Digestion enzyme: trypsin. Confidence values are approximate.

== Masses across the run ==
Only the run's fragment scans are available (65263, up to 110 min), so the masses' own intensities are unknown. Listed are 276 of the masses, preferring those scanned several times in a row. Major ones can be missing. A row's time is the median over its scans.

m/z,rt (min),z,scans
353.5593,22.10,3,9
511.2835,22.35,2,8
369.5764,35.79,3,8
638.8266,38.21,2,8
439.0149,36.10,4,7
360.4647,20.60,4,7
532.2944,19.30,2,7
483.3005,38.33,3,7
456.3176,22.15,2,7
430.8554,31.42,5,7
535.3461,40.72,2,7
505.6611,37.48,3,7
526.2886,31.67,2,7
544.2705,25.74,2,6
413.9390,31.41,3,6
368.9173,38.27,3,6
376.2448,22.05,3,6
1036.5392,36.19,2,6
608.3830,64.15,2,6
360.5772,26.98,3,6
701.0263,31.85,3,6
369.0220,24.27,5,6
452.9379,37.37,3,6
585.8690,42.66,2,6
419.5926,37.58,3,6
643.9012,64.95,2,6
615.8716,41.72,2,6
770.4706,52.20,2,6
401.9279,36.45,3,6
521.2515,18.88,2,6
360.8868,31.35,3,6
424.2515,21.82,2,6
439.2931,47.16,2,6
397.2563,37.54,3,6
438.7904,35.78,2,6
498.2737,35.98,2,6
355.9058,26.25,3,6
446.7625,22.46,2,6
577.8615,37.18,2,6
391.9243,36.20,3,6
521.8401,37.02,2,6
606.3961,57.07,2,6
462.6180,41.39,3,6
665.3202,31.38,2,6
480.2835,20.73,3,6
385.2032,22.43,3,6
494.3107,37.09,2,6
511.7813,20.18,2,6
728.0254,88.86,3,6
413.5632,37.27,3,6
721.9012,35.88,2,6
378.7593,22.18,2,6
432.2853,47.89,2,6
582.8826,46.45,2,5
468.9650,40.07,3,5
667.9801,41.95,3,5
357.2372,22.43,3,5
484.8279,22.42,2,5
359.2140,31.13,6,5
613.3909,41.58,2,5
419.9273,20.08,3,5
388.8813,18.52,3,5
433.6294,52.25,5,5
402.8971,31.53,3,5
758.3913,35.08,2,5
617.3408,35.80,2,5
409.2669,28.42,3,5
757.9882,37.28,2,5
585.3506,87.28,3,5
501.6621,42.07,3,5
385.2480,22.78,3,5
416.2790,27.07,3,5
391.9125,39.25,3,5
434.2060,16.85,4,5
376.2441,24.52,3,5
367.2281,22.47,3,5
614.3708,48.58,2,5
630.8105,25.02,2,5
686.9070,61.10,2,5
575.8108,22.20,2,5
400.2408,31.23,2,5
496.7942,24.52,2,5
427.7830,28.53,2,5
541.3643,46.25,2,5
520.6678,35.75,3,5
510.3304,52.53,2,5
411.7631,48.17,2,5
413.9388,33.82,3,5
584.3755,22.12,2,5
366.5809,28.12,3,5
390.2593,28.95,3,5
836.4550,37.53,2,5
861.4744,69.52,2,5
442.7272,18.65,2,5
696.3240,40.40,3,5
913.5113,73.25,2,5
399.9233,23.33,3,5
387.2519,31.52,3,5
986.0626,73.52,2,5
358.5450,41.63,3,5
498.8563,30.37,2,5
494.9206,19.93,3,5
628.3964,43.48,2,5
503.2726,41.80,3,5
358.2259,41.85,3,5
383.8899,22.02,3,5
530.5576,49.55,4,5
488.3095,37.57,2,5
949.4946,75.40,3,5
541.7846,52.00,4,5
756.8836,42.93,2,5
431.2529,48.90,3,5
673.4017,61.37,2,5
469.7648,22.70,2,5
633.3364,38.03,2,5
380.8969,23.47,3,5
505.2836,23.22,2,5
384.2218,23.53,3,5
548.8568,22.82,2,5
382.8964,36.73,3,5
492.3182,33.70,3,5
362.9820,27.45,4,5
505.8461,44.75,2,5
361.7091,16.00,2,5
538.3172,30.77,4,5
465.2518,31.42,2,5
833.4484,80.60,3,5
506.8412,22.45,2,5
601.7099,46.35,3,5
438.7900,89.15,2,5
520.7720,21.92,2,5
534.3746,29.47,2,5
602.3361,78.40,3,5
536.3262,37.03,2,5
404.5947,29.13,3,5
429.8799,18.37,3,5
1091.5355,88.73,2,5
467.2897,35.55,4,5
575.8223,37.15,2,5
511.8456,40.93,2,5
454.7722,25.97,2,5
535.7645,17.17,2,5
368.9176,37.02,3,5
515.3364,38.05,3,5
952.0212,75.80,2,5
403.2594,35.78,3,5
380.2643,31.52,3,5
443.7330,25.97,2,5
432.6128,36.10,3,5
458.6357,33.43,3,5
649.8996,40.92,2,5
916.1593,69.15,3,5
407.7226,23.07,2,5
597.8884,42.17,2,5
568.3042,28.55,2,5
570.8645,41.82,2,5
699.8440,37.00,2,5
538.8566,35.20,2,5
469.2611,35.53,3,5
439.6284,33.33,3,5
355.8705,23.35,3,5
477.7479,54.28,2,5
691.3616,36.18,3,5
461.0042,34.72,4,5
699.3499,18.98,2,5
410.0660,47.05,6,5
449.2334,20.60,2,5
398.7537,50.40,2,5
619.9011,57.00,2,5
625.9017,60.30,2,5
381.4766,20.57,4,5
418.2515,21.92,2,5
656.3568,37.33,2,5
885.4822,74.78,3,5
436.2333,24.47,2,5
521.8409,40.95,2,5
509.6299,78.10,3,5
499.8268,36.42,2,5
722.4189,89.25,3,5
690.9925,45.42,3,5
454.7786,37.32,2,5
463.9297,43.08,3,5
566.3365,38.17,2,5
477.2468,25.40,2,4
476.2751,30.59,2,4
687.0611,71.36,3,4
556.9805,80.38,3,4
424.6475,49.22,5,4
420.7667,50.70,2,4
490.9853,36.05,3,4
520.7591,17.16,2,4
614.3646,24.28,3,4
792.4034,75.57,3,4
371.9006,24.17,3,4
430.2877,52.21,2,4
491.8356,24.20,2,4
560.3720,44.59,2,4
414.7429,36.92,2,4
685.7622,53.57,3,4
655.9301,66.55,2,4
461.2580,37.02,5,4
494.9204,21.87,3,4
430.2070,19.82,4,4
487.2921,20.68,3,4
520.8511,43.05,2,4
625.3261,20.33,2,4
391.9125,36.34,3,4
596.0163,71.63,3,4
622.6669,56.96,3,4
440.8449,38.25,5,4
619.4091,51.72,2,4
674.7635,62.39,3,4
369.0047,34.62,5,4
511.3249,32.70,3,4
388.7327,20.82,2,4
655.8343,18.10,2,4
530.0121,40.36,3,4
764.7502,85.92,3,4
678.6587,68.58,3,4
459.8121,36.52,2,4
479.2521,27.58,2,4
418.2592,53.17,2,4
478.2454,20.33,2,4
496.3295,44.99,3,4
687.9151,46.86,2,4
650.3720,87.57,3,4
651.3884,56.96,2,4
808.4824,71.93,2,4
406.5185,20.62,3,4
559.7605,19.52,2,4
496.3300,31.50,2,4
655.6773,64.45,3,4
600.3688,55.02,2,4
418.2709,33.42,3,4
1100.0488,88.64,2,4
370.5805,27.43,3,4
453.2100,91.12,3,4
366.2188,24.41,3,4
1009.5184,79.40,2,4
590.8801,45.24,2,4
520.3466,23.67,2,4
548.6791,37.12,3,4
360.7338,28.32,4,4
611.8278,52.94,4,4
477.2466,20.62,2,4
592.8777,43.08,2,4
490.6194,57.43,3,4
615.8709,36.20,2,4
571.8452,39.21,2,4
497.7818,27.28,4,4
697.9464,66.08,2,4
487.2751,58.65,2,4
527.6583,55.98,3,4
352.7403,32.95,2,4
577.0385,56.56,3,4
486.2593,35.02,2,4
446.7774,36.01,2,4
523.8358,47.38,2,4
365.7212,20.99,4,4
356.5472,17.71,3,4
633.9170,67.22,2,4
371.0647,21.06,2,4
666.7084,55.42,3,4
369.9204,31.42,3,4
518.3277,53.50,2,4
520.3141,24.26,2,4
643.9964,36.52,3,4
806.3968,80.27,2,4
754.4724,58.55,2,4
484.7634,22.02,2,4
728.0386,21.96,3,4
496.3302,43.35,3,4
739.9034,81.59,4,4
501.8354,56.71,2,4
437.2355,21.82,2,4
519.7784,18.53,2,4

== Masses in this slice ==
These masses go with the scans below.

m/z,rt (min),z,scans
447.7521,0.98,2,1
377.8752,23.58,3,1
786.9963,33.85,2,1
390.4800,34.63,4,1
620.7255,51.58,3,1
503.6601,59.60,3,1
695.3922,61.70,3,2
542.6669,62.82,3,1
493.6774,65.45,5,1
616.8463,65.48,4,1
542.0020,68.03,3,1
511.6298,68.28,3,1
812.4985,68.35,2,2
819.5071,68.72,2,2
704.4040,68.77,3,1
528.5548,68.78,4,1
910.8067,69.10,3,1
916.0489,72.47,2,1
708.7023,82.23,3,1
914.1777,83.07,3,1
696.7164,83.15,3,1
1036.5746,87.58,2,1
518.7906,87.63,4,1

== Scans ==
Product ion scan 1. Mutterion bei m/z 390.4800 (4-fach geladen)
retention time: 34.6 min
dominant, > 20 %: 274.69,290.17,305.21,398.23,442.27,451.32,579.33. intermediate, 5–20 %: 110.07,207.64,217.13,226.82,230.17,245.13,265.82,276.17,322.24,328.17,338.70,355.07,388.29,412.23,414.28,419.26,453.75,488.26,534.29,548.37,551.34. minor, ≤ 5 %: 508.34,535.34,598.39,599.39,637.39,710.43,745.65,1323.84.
Suggested sequence: [TMTpro]-HHPFTSPK[TMTpro], very strong, 99%
Ion assignments:
y1 +K[TMTpro] 451.32
y2 +P 548.37
y2++ 274.69
b1 +[TMTpro]-H 442.27
b2 +H 579.33
b2++ 290.17
b3++ +P 338.70
b4++ +F 412.23
b5-H2O++ 453.75
a1 414.28
a2 551.34
internal PF-CO 217.13
internal PF 245.13
immonium H 110.07
cleaved tag 305.21

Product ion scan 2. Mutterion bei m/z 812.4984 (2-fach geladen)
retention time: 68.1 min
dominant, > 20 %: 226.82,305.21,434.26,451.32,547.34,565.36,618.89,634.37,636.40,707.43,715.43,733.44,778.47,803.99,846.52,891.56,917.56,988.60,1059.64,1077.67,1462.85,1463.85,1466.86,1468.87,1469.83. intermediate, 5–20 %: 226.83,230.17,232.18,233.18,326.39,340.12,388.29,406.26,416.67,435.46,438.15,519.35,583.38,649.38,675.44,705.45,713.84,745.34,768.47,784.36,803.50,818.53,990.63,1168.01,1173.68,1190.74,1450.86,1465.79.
Suggested sequence: [TMTpro]-EISVLAAANK[TMTpro], very strong, 99%
Ion assignments:
y1 +K[TMTpro] 451.32
y2 +N 565.36
y3 +A 636.40
y4 +A 707.43
y5 +A 778.47
y6 +L 891.56
y7 +V 990.63
y8 +S 1077.67
y9 +I 1190.74
b1 +[TMTpro]-E 434.26
b2 +I 547.34
b3 +S 634.37
b4 +V 733.44
b5 +L 846.52
b6 +A 917.56
b7 +A 988.60
b8 +A 1059.64
b9 +N 1173.68
b4-H2O 715.43
a1 406.26
a2 519.35
a4 705.45
a5 818.53
precursor-H2O++ 803.50
precursor-NH3++ 803.99
cleaved tag 305.21

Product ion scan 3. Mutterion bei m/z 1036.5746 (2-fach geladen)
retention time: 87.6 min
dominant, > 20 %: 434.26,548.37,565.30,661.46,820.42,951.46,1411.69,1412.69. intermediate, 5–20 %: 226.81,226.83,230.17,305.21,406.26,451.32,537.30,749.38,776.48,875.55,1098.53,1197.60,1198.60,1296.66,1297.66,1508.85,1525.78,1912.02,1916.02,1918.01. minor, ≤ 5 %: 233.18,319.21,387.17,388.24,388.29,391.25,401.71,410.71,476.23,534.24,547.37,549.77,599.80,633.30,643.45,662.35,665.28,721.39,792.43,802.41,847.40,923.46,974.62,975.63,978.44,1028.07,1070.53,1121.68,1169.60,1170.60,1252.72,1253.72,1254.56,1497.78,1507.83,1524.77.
Suggested sequence: [TMTpro]-EMPSAMFVVDLPK[TMTpro], very strong, 99%
Ion assignments:
y1 +K[TMTpro] 451.32
y2 +P 548.37
y3 +L 661.46
y4 +D 776.48
y5 +V 875.55
y6 +V 974.62
y7 +F 1121.68
y8 +M 1252.72
b1 +[TMTpro]-E 434.26
b2 +M 565.30
b3 +P 662.35
b4 +S 749.38
b5 +A 820.42
b6 +M 951.46
b7 +F 1098.53
b8 +V 1197.60
b9 +V 1296.66
b10 +D 1411.69
b11 +L 1524.77
y3-H2O 643.45
b5-H2O 802.41
a1 406.26
a2 537.30
a4 721.39
a5 792.43
a6 923.46
a7 1070.53
a8 1169.60
internal MPSA 387.17
internal PSAMF 534.24
internal PSAMFV 633.30
cleaved tag 305.21
y6 isotope 975.63
a8 isotope 1170.60
b8 isotope 1198.60
y8 isotope 1253.72
b9 isotope 1297.66
b10 isotope 1412.69

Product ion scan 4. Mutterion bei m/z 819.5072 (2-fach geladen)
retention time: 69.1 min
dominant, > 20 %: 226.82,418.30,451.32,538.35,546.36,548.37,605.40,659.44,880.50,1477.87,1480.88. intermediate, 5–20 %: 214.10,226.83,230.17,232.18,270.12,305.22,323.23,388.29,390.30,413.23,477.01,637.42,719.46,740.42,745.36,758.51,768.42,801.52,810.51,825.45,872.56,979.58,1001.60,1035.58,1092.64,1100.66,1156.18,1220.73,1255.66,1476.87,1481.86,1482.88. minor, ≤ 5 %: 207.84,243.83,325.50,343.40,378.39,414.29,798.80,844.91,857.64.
Suggested sequence: [TMTpro]-IQLVNEVSK[TMTpro], very strong, 99%
Ion assignments:
y1 +K[TMTpro] 451.32
y2 +S 538.35
y3 +V 637.42
y5 +NE 880.50
y6 +V 979.58
y7 +L 1092.64
y8 +Q 1220.73
b1 +[TMTpro]-I 418.30
b2 +Q 546.36
b3 +L 659.44
b4 +V 758.51
b5 +N 872.56
b6 +E 1001.60
b7 +V 1100.66
a1 390.30
precursor-H2O++ 810.51
cleaved tag 305.22

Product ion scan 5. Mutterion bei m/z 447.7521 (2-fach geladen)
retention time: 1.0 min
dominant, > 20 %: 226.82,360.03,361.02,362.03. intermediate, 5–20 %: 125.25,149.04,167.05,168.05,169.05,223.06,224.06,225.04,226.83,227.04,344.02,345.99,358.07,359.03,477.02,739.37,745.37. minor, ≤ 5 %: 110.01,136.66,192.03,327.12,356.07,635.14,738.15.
Suggested sequence: unidentified

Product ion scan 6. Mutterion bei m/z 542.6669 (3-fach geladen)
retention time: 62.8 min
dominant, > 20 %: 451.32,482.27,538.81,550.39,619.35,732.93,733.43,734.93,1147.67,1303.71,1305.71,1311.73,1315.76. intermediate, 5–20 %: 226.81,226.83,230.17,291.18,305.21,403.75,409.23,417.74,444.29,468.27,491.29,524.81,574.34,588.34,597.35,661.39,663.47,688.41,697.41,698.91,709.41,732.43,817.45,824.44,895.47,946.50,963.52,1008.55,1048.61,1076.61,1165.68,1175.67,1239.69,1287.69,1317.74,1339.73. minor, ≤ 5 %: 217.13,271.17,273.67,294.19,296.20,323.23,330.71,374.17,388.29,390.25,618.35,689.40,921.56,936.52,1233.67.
Suggested sequence: [TMTpro]-RPFEELVK[TMTpro], very strong, 99%
Ion assignments:
y1 +K[TMTpro] 451.32
y2 +V 550.39
y3 +L 663.47
y5 +EE 921.56
y7 +PF 1165.68
b4++ 417.74
b5 +E 963.52
b5++ 482.27
b6 +L 1076.61
b6++ 538.81
b7 +V 1175.67
b7++ 588.34
y7-H2O 1147.67
y7-H2O++ 574.34
b2-NH3++ 271.17
b3-NH3 688.41
b4-NH3 817.45
b4-NH3++ 409.23
b5-NH3 946.50
a6 1048.61
internal PFE 374.17
cleaved tag 305.21

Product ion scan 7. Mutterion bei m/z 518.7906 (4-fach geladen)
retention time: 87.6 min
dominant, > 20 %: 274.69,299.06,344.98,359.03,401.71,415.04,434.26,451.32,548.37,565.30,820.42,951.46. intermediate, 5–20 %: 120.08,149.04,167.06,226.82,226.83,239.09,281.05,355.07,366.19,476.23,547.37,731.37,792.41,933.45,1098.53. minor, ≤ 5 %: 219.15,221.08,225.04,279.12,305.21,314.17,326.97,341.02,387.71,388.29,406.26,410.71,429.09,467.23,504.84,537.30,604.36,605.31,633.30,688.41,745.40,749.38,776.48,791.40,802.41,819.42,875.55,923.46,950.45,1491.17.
The same neutral mass as scan 3, in a different charge state and at about the same time. Recurring here: that scan's b4, b5, b6, b7, y1, y2, y4 and y5.
Suggested sequence: [TMTpro]-EMPSAMFVVDLPK[TMTpro], very strong, 99%
Ion assignments:
y1 +K[TMTpro] 451.32
y2 +P 548.37
y2++ 274.69
y4 +DL 776.48
y5 +V 875.55
b1 +[TMTpro]-E 434.26
b2 +M 565.30
b4 +PS 749.38
b5 +A 820.42
b6 +M 951.46
b7 +F 1098.53
b4-H2O 731.37
b5-H2O 802.41
b6-H2O 933.45
a1 406.26
a2 537.30
a6 923.46
internal MF 279.12
internal VVD 314.17
internal PSAMFV 633.30
immonium F 120.08
cleaved tag 305.21

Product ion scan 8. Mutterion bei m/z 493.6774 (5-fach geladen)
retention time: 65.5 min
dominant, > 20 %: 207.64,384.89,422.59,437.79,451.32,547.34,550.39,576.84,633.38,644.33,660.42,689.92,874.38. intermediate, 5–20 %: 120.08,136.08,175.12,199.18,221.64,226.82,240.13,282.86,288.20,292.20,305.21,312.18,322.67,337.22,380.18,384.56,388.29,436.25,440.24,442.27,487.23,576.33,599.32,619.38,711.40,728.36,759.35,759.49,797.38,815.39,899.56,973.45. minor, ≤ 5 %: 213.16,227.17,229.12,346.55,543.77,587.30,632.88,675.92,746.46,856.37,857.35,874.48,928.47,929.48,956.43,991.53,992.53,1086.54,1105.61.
Suggested sequence: [TMTpro]-HK[TMTpro]YDLLIVDDGFQHR, very strong, 99%
Ion assignments:
y1 +R 175.12
y2 +H 312.18
y3 +Q 440.24
y4 +F 587.30
y5 +G 644.33
y5++ 322.67
y6 +D 759.35
y6++ 380.18
y7 +D 874.38
y8 +V 973.45
y8++ 487.23
y9 +I 1086.54
y9++ 543.77
b1 +[TMTpro]-H 442.27
b1++ 221.64
b2++ +K[TMTpro] 437.79
b2+++ 292.20
b3+++ +Y 346.55
b4++ +D 576.84
b4+++ 384.89
b5++ +L 633.38
b5+++ 422.59
b6++ +L 689.92
b7++ +I 746.46
y7-H2O 856.37
y7-NH3 857.35
y8-NH3 956.43
internal LL-CO 199.18
internal IV 213.16
internal LL 227.17
internal DL 229.12
internal K[TMTpro]YD 711.40
immonium F 120.08
immonium Y 136.08
cleaved tag 305.21

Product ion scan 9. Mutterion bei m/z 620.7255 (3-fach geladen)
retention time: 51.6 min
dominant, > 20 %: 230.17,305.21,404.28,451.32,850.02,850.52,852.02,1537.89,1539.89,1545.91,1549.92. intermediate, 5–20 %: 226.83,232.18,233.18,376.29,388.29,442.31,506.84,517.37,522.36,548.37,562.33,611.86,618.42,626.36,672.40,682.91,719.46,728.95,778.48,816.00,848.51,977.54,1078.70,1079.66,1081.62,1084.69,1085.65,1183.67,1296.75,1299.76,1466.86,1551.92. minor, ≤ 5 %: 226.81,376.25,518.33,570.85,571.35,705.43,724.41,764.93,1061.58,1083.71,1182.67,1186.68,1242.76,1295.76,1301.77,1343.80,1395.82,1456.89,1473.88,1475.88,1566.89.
Suggested sequence: [TMTpro]-VLTTEEK[TMTpro]K[TMTpro], very strong, 99%
Ion assignments:
y1 +K[TMTpro] 451.32
y2++ +K[TMTpro] 442.31
y3++ +E 506.84
y4++ +E 571.35
y5 +T 1242.76
y6 +T 1343.80
y6++ 672.40
y7 +L 1456.89
y7++ 728.95
b1 +[TMTpro]-V 404.28
b2 +L 517.37
b3 +T 618.42
b4 +T 719.46
b5 +E 848.51
b6 +E 977.54
b7++ +K[TMTpro] 705.43
a1 376.29
cleaved tag 305.21

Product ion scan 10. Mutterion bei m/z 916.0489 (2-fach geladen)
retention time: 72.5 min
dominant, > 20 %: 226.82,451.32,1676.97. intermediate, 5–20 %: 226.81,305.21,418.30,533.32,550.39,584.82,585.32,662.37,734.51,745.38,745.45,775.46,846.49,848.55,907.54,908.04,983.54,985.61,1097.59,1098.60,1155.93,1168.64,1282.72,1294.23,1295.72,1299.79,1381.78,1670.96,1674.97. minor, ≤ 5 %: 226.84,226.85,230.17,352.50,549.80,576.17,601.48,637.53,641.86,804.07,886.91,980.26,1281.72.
Suggested sequence: [TMTpro]-LDELAHNALVK[TMTpro], very strong, 99%
Ion assignments:
y1 +K[TMTpro] 451.32
y2 +V 550.39
y4 +AL 734.51
y5 +N 848.55
y6 +H 985.61
b1 +[TMTpro]-L 418.30
b2 +D 533.32
b3 +E 662.37
b4 +L 775.46
b5 +A 846.49
b6 +H 983.54
b7 +N 1097.59
b8 +A 1168.64
b8++ 584.82
b9 +L 1281.72
precursor-NH3++ 907.54
cleaved tag 305.21
precursor-NH3++ isotope 908.04
b7 isotope 1098.60
b9 isotope 1282.72

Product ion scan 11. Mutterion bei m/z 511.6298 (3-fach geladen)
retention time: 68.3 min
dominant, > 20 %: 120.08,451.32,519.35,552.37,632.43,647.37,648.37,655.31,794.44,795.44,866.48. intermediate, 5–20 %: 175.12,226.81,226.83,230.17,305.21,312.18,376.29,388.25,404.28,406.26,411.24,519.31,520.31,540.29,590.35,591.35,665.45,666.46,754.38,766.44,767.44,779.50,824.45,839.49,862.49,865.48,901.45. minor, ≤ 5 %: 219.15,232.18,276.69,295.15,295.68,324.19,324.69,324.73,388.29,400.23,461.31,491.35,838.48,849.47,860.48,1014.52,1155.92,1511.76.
Suggested sequence: [TMTpro]-TILFVDEVHR, very strong, 99%
Ion assignments:
y1 +R 175.12
y2 +H 312.18
y3 +V 411.24
y4 +E 540.29
y5 +D 655.31
y6 +V 754.38
y7 +F 901.45
y8 +L 1014.52
b1 +[TMTpro]-T 406.26
b2 +I 519.35
b3 +L 632.43
b4 +F 779.50
y2-NH3 295.15
a2 491.35
immonium F 120.08
cleaved tag 305.21
Likely also present: [TMTpro]-VDAGFAITK[TMTpro] (3+, m/z 510.64): y1 451.32, b2 519.31, y2 552.37, b3 590.35, b4 647.37, y3 665.45, b5 794.44, b6 865.48

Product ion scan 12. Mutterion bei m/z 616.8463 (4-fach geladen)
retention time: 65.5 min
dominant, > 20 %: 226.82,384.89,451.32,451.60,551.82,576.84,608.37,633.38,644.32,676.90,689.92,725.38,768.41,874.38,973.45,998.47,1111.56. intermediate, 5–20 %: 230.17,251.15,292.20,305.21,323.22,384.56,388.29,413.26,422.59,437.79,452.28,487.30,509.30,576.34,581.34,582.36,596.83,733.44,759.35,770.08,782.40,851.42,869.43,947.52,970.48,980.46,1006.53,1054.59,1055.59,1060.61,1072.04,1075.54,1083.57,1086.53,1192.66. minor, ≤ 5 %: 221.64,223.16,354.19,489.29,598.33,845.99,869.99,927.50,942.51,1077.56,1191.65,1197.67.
Same neutral mass as scan 8, at another charge and at about the same time. Recurring here: that scan's b5++, b5+++, b6++, y5, y6, y7, y8 and y9.
Suggested sequence: [TMTpro]-HK[TMTpro]YDLLIVDDGFQHR, very strong, 99%
Ion assignments:
y5 644.32
y6 +D 759.35
y7 +D 874.38
y8 +V 973.45
y9 +I 1086.53
b1++ +[TMTpro]-H 221.64
b2++ +K[TMTpro] 437.79
b2+++ 292.20
b4++ +YD 576.84
b4+++ 384.89
b5++ +L 633.38
b5+++ 422.59
b6++ +L 689.92
cleaved tag 305.21

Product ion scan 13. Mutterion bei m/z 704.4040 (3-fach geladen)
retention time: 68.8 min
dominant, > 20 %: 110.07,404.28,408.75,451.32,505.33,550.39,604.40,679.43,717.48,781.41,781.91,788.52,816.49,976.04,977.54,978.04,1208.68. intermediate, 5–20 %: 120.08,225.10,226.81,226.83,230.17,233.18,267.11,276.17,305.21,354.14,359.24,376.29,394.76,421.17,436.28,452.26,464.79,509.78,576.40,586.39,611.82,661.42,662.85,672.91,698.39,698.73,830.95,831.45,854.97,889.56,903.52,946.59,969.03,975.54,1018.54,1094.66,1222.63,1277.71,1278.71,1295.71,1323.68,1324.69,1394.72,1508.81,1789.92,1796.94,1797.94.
Suggested sequence: [TMTpro]-VTVIATGFDSHEVK[TMTpro], very strong, 99%
Ion assignments:
y1 +K[TMTpro] 451.32
y2 +V 550.39
y3 +E 679.43
y4 +H 816.49
y4++ 408.75
y5 +S 903.52
y5++ 452.26
y6 +D 1018.54
y6++ 509.78
y8 +GF 1222.63
y8++ 611.82
y9 +T 1323.68
y10 +A 1394.72
b1 +[TMTpro]-V 404.28
b2 +T 505.33
b3 +V 604.40
b4 +I 717.48
b5 +A 788.52
b6 +T 889.56
b7 +G 946.59
b9 +FD 1208.68
b10 +S 1295.71
b12++ +HE 781.41
b13++ +V 830.95
y3-H2O 661.42
b3-H2O 586.39
b10-H2O 1277.71
a1 376.29
a3 576.40
precursor-H2O+++ 698.39
precursor-NH3+++ 698.73
internal SH 225.10
internal HE 267.11
internal SHE 354.14
internal TGFD 421.17
immonium H 110.07
immonium F 120.08
cleaved tag 305.21
b12++ isotope 781.91
b13++ isotope 831.45
b10-H2O isotope 1278.71
y9 isotope 1324.69

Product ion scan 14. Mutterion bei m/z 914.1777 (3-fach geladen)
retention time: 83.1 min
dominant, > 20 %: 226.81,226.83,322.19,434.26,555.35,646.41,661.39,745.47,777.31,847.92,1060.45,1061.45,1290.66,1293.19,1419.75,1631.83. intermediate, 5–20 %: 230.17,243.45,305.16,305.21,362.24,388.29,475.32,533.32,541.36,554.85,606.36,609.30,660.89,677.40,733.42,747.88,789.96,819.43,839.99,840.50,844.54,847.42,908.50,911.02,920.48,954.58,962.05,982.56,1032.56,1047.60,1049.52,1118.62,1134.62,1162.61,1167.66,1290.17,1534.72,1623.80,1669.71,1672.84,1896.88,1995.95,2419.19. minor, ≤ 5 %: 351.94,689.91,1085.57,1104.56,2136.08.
Suggested sequence: [TMTpro]-GLMAK[TMTpro]PDGSIIETPITAN[Deamidated]FR, very strong, 98%
Ion assignments:
y2 +FR 322.19
y5 +TAN[Deamidated] 609.30
y7 +PI 819.43
y8 +T 920.48
y9 +E 1049.52
y10 +I 1162.61
y13 +GSI 1419.75
y15 +PD 1631.83
y16++ +K[TMTpro] 1032.56
b1 +[TMTpro]-G 362.24
b2 +L 475.32
b3 +M 606.36
b4 +A 677.40
b5++ +K[TMTpro] 555.35
b7++ +PD 661.39
b8++ +G 689.91
b9++ +S 733.42
b10++ +I 789.96
b12++ +IE 911.02
y2-NH3 305.16
precursor-NH3+++ 908.50
cleaved tag 305.21

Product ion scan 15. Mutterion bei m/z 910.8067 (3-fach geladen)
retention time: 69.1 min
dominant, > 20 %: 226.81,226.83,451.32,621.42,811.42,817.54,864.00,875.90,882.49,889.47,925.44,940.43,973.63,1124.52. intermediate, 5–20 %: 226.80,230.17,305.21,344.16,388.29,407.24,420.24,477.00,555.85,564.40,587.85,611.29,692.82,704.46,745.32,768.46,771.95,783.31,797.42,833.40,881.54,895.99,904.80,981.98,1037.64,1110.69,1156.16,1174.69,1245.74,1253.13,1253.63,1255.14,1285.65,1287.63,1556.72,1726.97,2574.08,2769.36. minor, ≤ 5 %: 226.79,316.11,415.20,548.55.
Suggested sequence: [TMTpro]-DFGGSGDPSPYTAHGVLM[Oxidation]GIK[TMTpro], very strong, 99%
Ion assignments:
y1 +K[TMTpro] 451.32
y2 +I 564.40
y3 +G 621.42
y4 +M[Oxidation] 768.46
y5 +L 881.54
y7 +GV 1037.64
y8 +H 1174.69
y8++ 587.85
y14++ 895.99
b1 +[TMTpro]-D 420.24
b7 940.43
b9 +PS 1124.52
b13 1556.72
b15++ +HG 875.90
b16++ +V 925.44
b17++ +L 981.98
y4-CH4SO 704.46
y5-CH4SO 817.54
y7-CH4SO 973.63
y8-CH4SO 1110.69
y8-CH4SO++ 555.85
y14-CH4SO 1726.97
y14-CH4SO++ 864.00
precursor-CH4SO+++ 889.47
precursor-H2O+++ 904.80
internal HGVL 407.24
cleaved tag 305.21

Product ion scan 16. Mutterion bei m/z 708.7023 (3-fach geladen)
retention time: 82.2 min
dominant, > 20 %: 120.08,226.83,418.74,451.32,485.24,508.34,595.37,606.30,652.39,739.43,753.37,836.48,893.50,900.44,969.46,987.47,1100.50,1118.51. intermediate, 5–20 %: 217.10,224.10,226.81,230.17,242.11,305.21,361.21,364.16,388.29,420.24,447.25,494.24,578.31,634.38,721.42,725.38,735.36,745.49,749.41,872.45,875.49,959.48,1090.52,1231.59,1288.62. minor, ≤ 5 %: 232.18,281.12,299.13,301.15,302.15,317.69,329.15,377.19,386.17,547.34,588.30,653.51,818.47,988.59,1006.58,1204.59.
Suggested sequence: [TMTpro]-DGEFFSMLGPSGSGK[TMTpro], very strong, 99%
Ion assignments:
y1 +K[TMTpro] 451.32
y2 +G 508.34
y3 +S 595.37
y4 +G 652.39
y5 +S 739.43
y6 +P 836.48
y6++ 418.74
y7 +G 893.50
y7++ 447.25
y8 +L 1006.58
b1 +[TMTpro]-D 420.24
b3 +GE 606.30
b4 +F 753.37
b5 +F 900.44
b6 +S 987.47
b7 +M 1118.51
b8 +L 1231.59
b9 +G 1288.62
y4-H2O 634.38
y4-H2O++ 317.69
y5-H2O 721.42
y5-H2O++ 361.21
y6-H2O 818.47
y7-H2O 875.49
b3-H2O 588.30
b4-H2O 735.36
b6-H2O 969.46
b7-H2O 1100.50
a3 578.31
a4 725.38
a5 872.45
a6 959.48
a7 1090.52
internal GPS-H2O 224.10
internal GPS 242.11
internal GPSG 299.13
internal MLG 302.15
internal PSGS 329.15
internal PSGSG 386.17
immonium F 120.08
cleaved tag 305.21

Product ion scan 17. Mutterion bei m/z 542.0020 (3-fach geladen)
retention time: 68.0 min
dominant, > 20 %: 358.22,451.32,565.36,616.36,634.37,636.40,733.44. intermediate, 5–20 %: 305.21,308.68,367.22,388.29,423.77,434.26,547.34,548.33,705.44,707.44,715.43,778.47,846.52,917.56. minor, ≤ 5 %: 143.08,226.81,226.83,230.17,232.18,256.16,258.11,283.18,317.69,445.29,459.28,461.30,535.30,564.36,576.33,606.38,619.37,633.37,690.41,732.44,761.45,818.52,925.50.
Same neutral mass as scan 2, in a different charge state and at about the same time. Shared peaks include that scan's b4, b5, b6, y1, y2, y3, y4 and y5.
Suggested sequence: [TMTpro]-EISVLAAANK[TMTpro], very strong, 99%
Ion assignments:
y1 +K[TMTpro] 451.32
y2 +N 565.36
y2++ 283.18
y3 +A 636.40
y4 +A 707.44
y5 +A 778.47
b1 +[TMTpro]-E 434.26
b2 +I 547.34
b3 +S 634.37
b4 +V 733.44
b5 +L 846.52
b6 +A 917.56
y2-NH3 548.33
y3-NH3 619.37
y4-NH3 690.41
y5-NH3 761.45
b3-H2O 616.36
b4-H2O 715.43
a3 606.38
a4 705.44
a5 818.52
internal AA 143.08
internal LAA 256.16
cleaved tag 305.21

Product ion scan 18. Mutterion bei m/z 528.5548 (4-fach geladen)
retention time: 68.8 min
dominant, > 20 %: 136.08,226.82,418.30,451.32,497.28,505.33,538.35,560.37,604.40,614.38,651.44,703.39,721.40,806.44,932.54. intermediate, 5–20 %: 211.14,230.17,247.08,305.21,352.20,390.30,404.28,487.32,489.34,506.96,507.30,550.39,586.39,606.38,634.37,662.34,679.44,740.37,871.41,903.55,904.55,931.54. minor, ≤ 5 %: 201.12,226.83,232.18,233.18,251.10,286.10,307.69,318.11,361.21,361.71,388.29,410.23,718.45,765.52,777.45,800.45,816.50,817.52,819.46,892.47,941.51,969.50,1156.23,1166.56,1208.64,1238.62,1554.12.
The same neutral mass as scan 13, in a different charge state and at about the same time. Shared peaks include scan 13's b1, b2, b3, y1, y2, y3 and y4.
Suggested sequence: [TMTpro]-VTVIATGFDSHEVK[TMTpro], very strong, 99%
Ion assignments:
y1 +K[TMTpro] 451.32
y2 +V 550.39
y3 +E 679.44
y4 +H 816.50
y9++ 662.34
b1 +[TMTpro]-V 404.28
b2 +T 505.33
b3 +V 604.40
b2-H2O 487.32
b3-H2O 586.39
cleaved tag 305.21
Likely also present: [TMTpro]-IAAMDYYK[TMTpro] (3+, m/z 528.30): b2 489.34, b3 560.37, y2 614.38, y3 777.45, b5 806.44, y4 892.47, b6 969.50

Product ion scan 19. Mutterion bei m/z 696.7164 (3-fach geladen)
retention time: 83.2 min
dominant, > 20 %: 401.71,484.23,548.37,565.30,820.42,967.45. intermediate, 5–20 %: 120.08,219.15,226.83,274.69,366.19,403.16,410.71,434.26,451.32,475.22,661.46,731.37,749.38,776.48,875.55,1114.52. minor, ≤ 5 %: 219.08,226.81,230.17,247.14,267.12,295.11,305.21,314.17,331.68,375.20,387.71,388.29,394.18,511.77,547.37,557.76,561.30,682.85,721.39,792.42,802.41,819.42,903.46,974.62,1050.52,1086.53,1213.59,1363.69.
Against scan 3, this peptide measures about 15.99 Da heavier. Recurring here: scan 3's b4, b5, y1, y2, y3, y4, y5 and y6. Moved by the same mass: that scan's b6 to 967.45, b7 to 1114.52, b8 to 1213.59.
Suggested sequence: [TMTpro]-EMPSAM[Oxidation]FVVDLPK[TMTpro], very strong, 99%
Ion assignments:
y1 +K[TMTpro] 451.32
y2 +P 548.37
y2++ 274.69
y3 +L 661.46
y4 +D 776.48
y5 +V 875.55
y6 +V 974.62
b1 +[TMTpro]-E 434.26
b2 +M 565.30
b4 +PS 749.38
b5 +A 820.42
b6 +M[Oxidation] 967.45
b7 +F 1114.52
b8 +V 1213.59
b4-H2O 731.37
b5-H2O 802.41
b6-CH4SO 903.46
b7-CH4SO 1050.52
b10-CH4SO 1363.69
a4 721.39
a5 792.42
a7 1086.53
internal AM[Oxidation] 219.08
internal FV-CO 219.15
internal FV 247.14
internal M[Oxidation]F-CO 267.12
internal M[Oxidation]F 295.11
internal VVD 314.17
internal M[Oxidation]FV 394.18
internal PSAM[Oxidation] 403.16
immonium F 120.08
cleaved tag 305.21

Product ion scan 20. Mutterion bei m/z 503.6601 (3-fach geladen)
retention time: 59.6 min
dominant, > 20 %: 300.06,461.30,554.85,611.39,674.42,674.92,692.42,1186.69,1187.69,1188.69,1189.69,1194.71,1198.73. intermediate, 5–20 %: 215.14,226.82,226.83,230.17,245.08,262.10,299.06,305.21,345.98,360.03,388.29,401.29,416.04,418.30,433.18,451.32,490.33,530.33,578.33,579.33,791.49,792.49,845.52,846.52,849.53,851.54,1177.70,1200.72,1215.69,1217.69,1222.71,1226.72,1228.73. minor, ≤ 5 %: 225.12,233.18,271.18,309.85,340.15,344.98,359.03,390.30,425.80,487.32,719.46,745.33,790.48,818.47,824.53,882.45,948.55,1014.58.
Suggested sequence: [TMTpro]-IK[TMTpro]EEILR, strong, 90%
Ion assignments:
y3 +ILR 401.29
y4 +E 530.33
b1 +[TMTpro]-I 418.30
b2++ +K[TMTpro] 425.80
b3++ +E 490.33
b4++ +E 554.85
b5++ +I 611.39
y2-NH3 271.18
a1 390.30
cleaved tag 305.21

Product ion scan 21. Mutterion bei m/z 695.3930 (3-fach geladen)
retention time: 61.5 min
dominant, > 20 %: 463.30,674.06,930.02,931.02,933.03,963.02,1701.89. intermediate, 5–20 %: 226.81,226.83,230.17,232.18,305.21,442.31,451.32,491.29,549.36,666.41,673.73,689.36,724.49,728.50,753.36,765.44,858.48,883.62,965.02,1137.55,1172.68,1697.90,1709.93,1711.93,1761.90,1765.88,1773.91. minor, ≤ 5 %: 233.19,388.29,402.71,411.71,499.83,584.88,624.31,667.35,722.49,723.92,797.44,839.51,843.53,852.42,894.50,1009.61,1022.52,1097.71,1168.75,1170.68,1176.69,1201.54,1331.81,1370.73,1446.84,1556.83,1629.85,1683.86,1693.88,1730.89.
Suggested sequence: [TMTpro]-WM[Oxidation]DYAVDK[TMTpro]K[TMTpro], very strong, 99%
Ion assignments:
y1 +K[TMTpro] 451.32
y2 +K[TMTpro] 883.62
y2++ 442.31
y3++ +D 499.83
y4 +V 1097.71
y4++ 549.36
y5 +A 1168.75
y5++ 584.88
y6 +Y 1331.81
y6++ 666.41
y7 +D 1446.84
y7++ 723.92
y8++ +M[Oxidation] 797.44
b1 +[TMTpro]-W 491.29
b3 +M[Oxidation]D 753.36
b7 1201.54
y8-CH4SO++ 765.44
b3-CH4SO 689.36
b4-CH4SO 852.42
b6-CH4SO 1022.52
b7-CH4SO 1137.55
a1 463.30
precursor-CH4SO+++ 674.06
cleaved tag 305.21

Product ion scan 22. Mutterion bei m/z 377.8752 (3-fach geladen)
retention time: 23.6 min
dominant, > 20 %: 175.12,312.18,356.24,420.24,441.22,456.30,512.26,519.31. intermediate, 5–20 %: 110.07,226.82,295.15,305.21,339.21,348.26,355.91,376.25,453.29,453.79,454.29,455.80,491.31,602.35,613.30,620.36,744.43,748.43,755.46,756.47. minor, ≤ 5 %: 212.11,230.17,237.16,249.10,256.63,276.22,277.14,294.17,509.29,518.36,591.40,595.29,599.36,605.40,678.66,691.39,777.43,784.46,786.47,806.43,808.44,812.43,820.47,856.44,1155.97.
Suggested sequence: [TMTpro]-DVTAEHR, very strong, 99%
Ion assignments:
y1 +R 175.12
y2 +H 312.18
y3 +E 441.22
y4 +A 512.26
y4++ 256.63
y5 +T 613.30
b1 +[TMTpro]-D 420.24
b2 +V 519.31
b3 +T 620.36
b4 +A 691.39
y2-H2O 294.17
y2-NH3 295.15
y3-H2O++ 212.11
y5-H2O 595.29
b3-H2O 602.35
a2 491.31
immonium H 110.07
cleaved tag 305.21

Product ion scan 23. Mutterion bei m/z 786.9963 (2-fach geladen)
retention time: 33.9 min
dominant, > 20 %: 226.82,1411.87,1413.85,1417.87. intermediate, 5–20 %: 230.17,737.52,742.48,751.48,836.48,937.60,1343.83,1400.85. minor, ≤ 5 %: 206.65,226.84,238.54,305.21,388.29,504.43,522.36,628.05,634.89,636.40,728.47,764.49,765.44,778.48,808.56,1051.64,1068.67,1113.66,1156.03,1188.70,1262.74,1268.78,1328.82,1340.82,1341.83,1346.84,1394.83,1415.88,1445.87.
Suggested sequence: [TMTpro]-K[TMTpro]AGEGAK[TMTpro], weak, 60%; or [TMTpro]-K[TMTpro]AEGGAK[TMTpro], very weak, 30%
Ion assignments under the best match:
y2 +AK[TMTpro] 522.36
y5 +GEG 765.44
y6 +A 836.48
b1 +[TMTpro]-K[TMTpro] 737.52
b2 +A 808.56
b5 +GEG 1051.64
precursor-NH3++ 778.48
cleaved tag 305.21

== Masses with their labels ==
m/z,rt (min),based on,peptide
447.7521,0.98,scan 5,unknown
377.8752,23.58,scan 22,[TMTpro]-DVTAEHR
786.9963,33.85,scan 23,[TMTpro]-K[TMTpro]AGEGAK[TMTpro] (uncertain)
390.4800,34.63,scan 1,[TMTpro]-HHPFTSPK[TMTpro]
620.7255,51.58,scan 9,[TMTpro]-VLTTEEK[TMTpro]K[TMTpro]
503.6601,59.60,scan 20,[TMTpro]-IK[TMTpro]EEILR
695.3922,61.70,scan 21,[TMTpro]-WM[Oxidation]DYAVDK[TMTpro]K[TMTpro]
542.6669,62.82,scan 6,[TMTpro]-RPFEELVK[TMTpro]
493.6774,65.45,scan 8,[TMTpro]-HK[TMTpro]YDLLIVDDGFQHR
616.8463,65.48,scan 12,[TMTpro]-HK[TMTpro]YDLLIVDDGFQHR
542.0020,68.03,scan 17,[TMTpro]-EISVLAAANK[TMTpro]
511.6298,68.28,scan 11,[TMTpro]-TILFVDEVHR
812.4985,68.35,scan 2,[TMTpro]-EISVLAAANK[TMTpro]
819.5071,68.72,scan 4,[TMTpro]-IQLVNEVSK[TMTpro]
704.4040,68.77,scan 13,[TMTpro]-VTVIATGFDSHEVK[TMTpro]
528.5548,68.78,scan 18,[TMTpro]-VTVIATGFDSHEVK[TMTpro]
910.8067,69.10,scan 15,[TMTpro]-DFGGSGDPSPYTAHGVLM[Oxidation]GIK[TMTpro]
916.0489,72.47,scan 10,[TMTpro]-LDELAHNALVK[TMTpro]
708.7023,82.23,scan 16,[TMTpro]-DGEFFSMLGPSGSGK[TMTpro]
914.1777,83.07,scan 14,[TMTpro]-GLMAK[TMTpro]PDGSIIETPITAN[Deamidated]FR
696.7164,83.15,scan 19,[TMTpro]-EMPSAM[Oxidation]FVVDLPK[TMTpro]
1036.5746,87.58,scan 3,[TMTpro]-EMPSAMFVVDLPK[TMTpro]
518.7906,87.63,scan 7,[TMTpro]-EMPSAMFVVDLPK[TMTpro]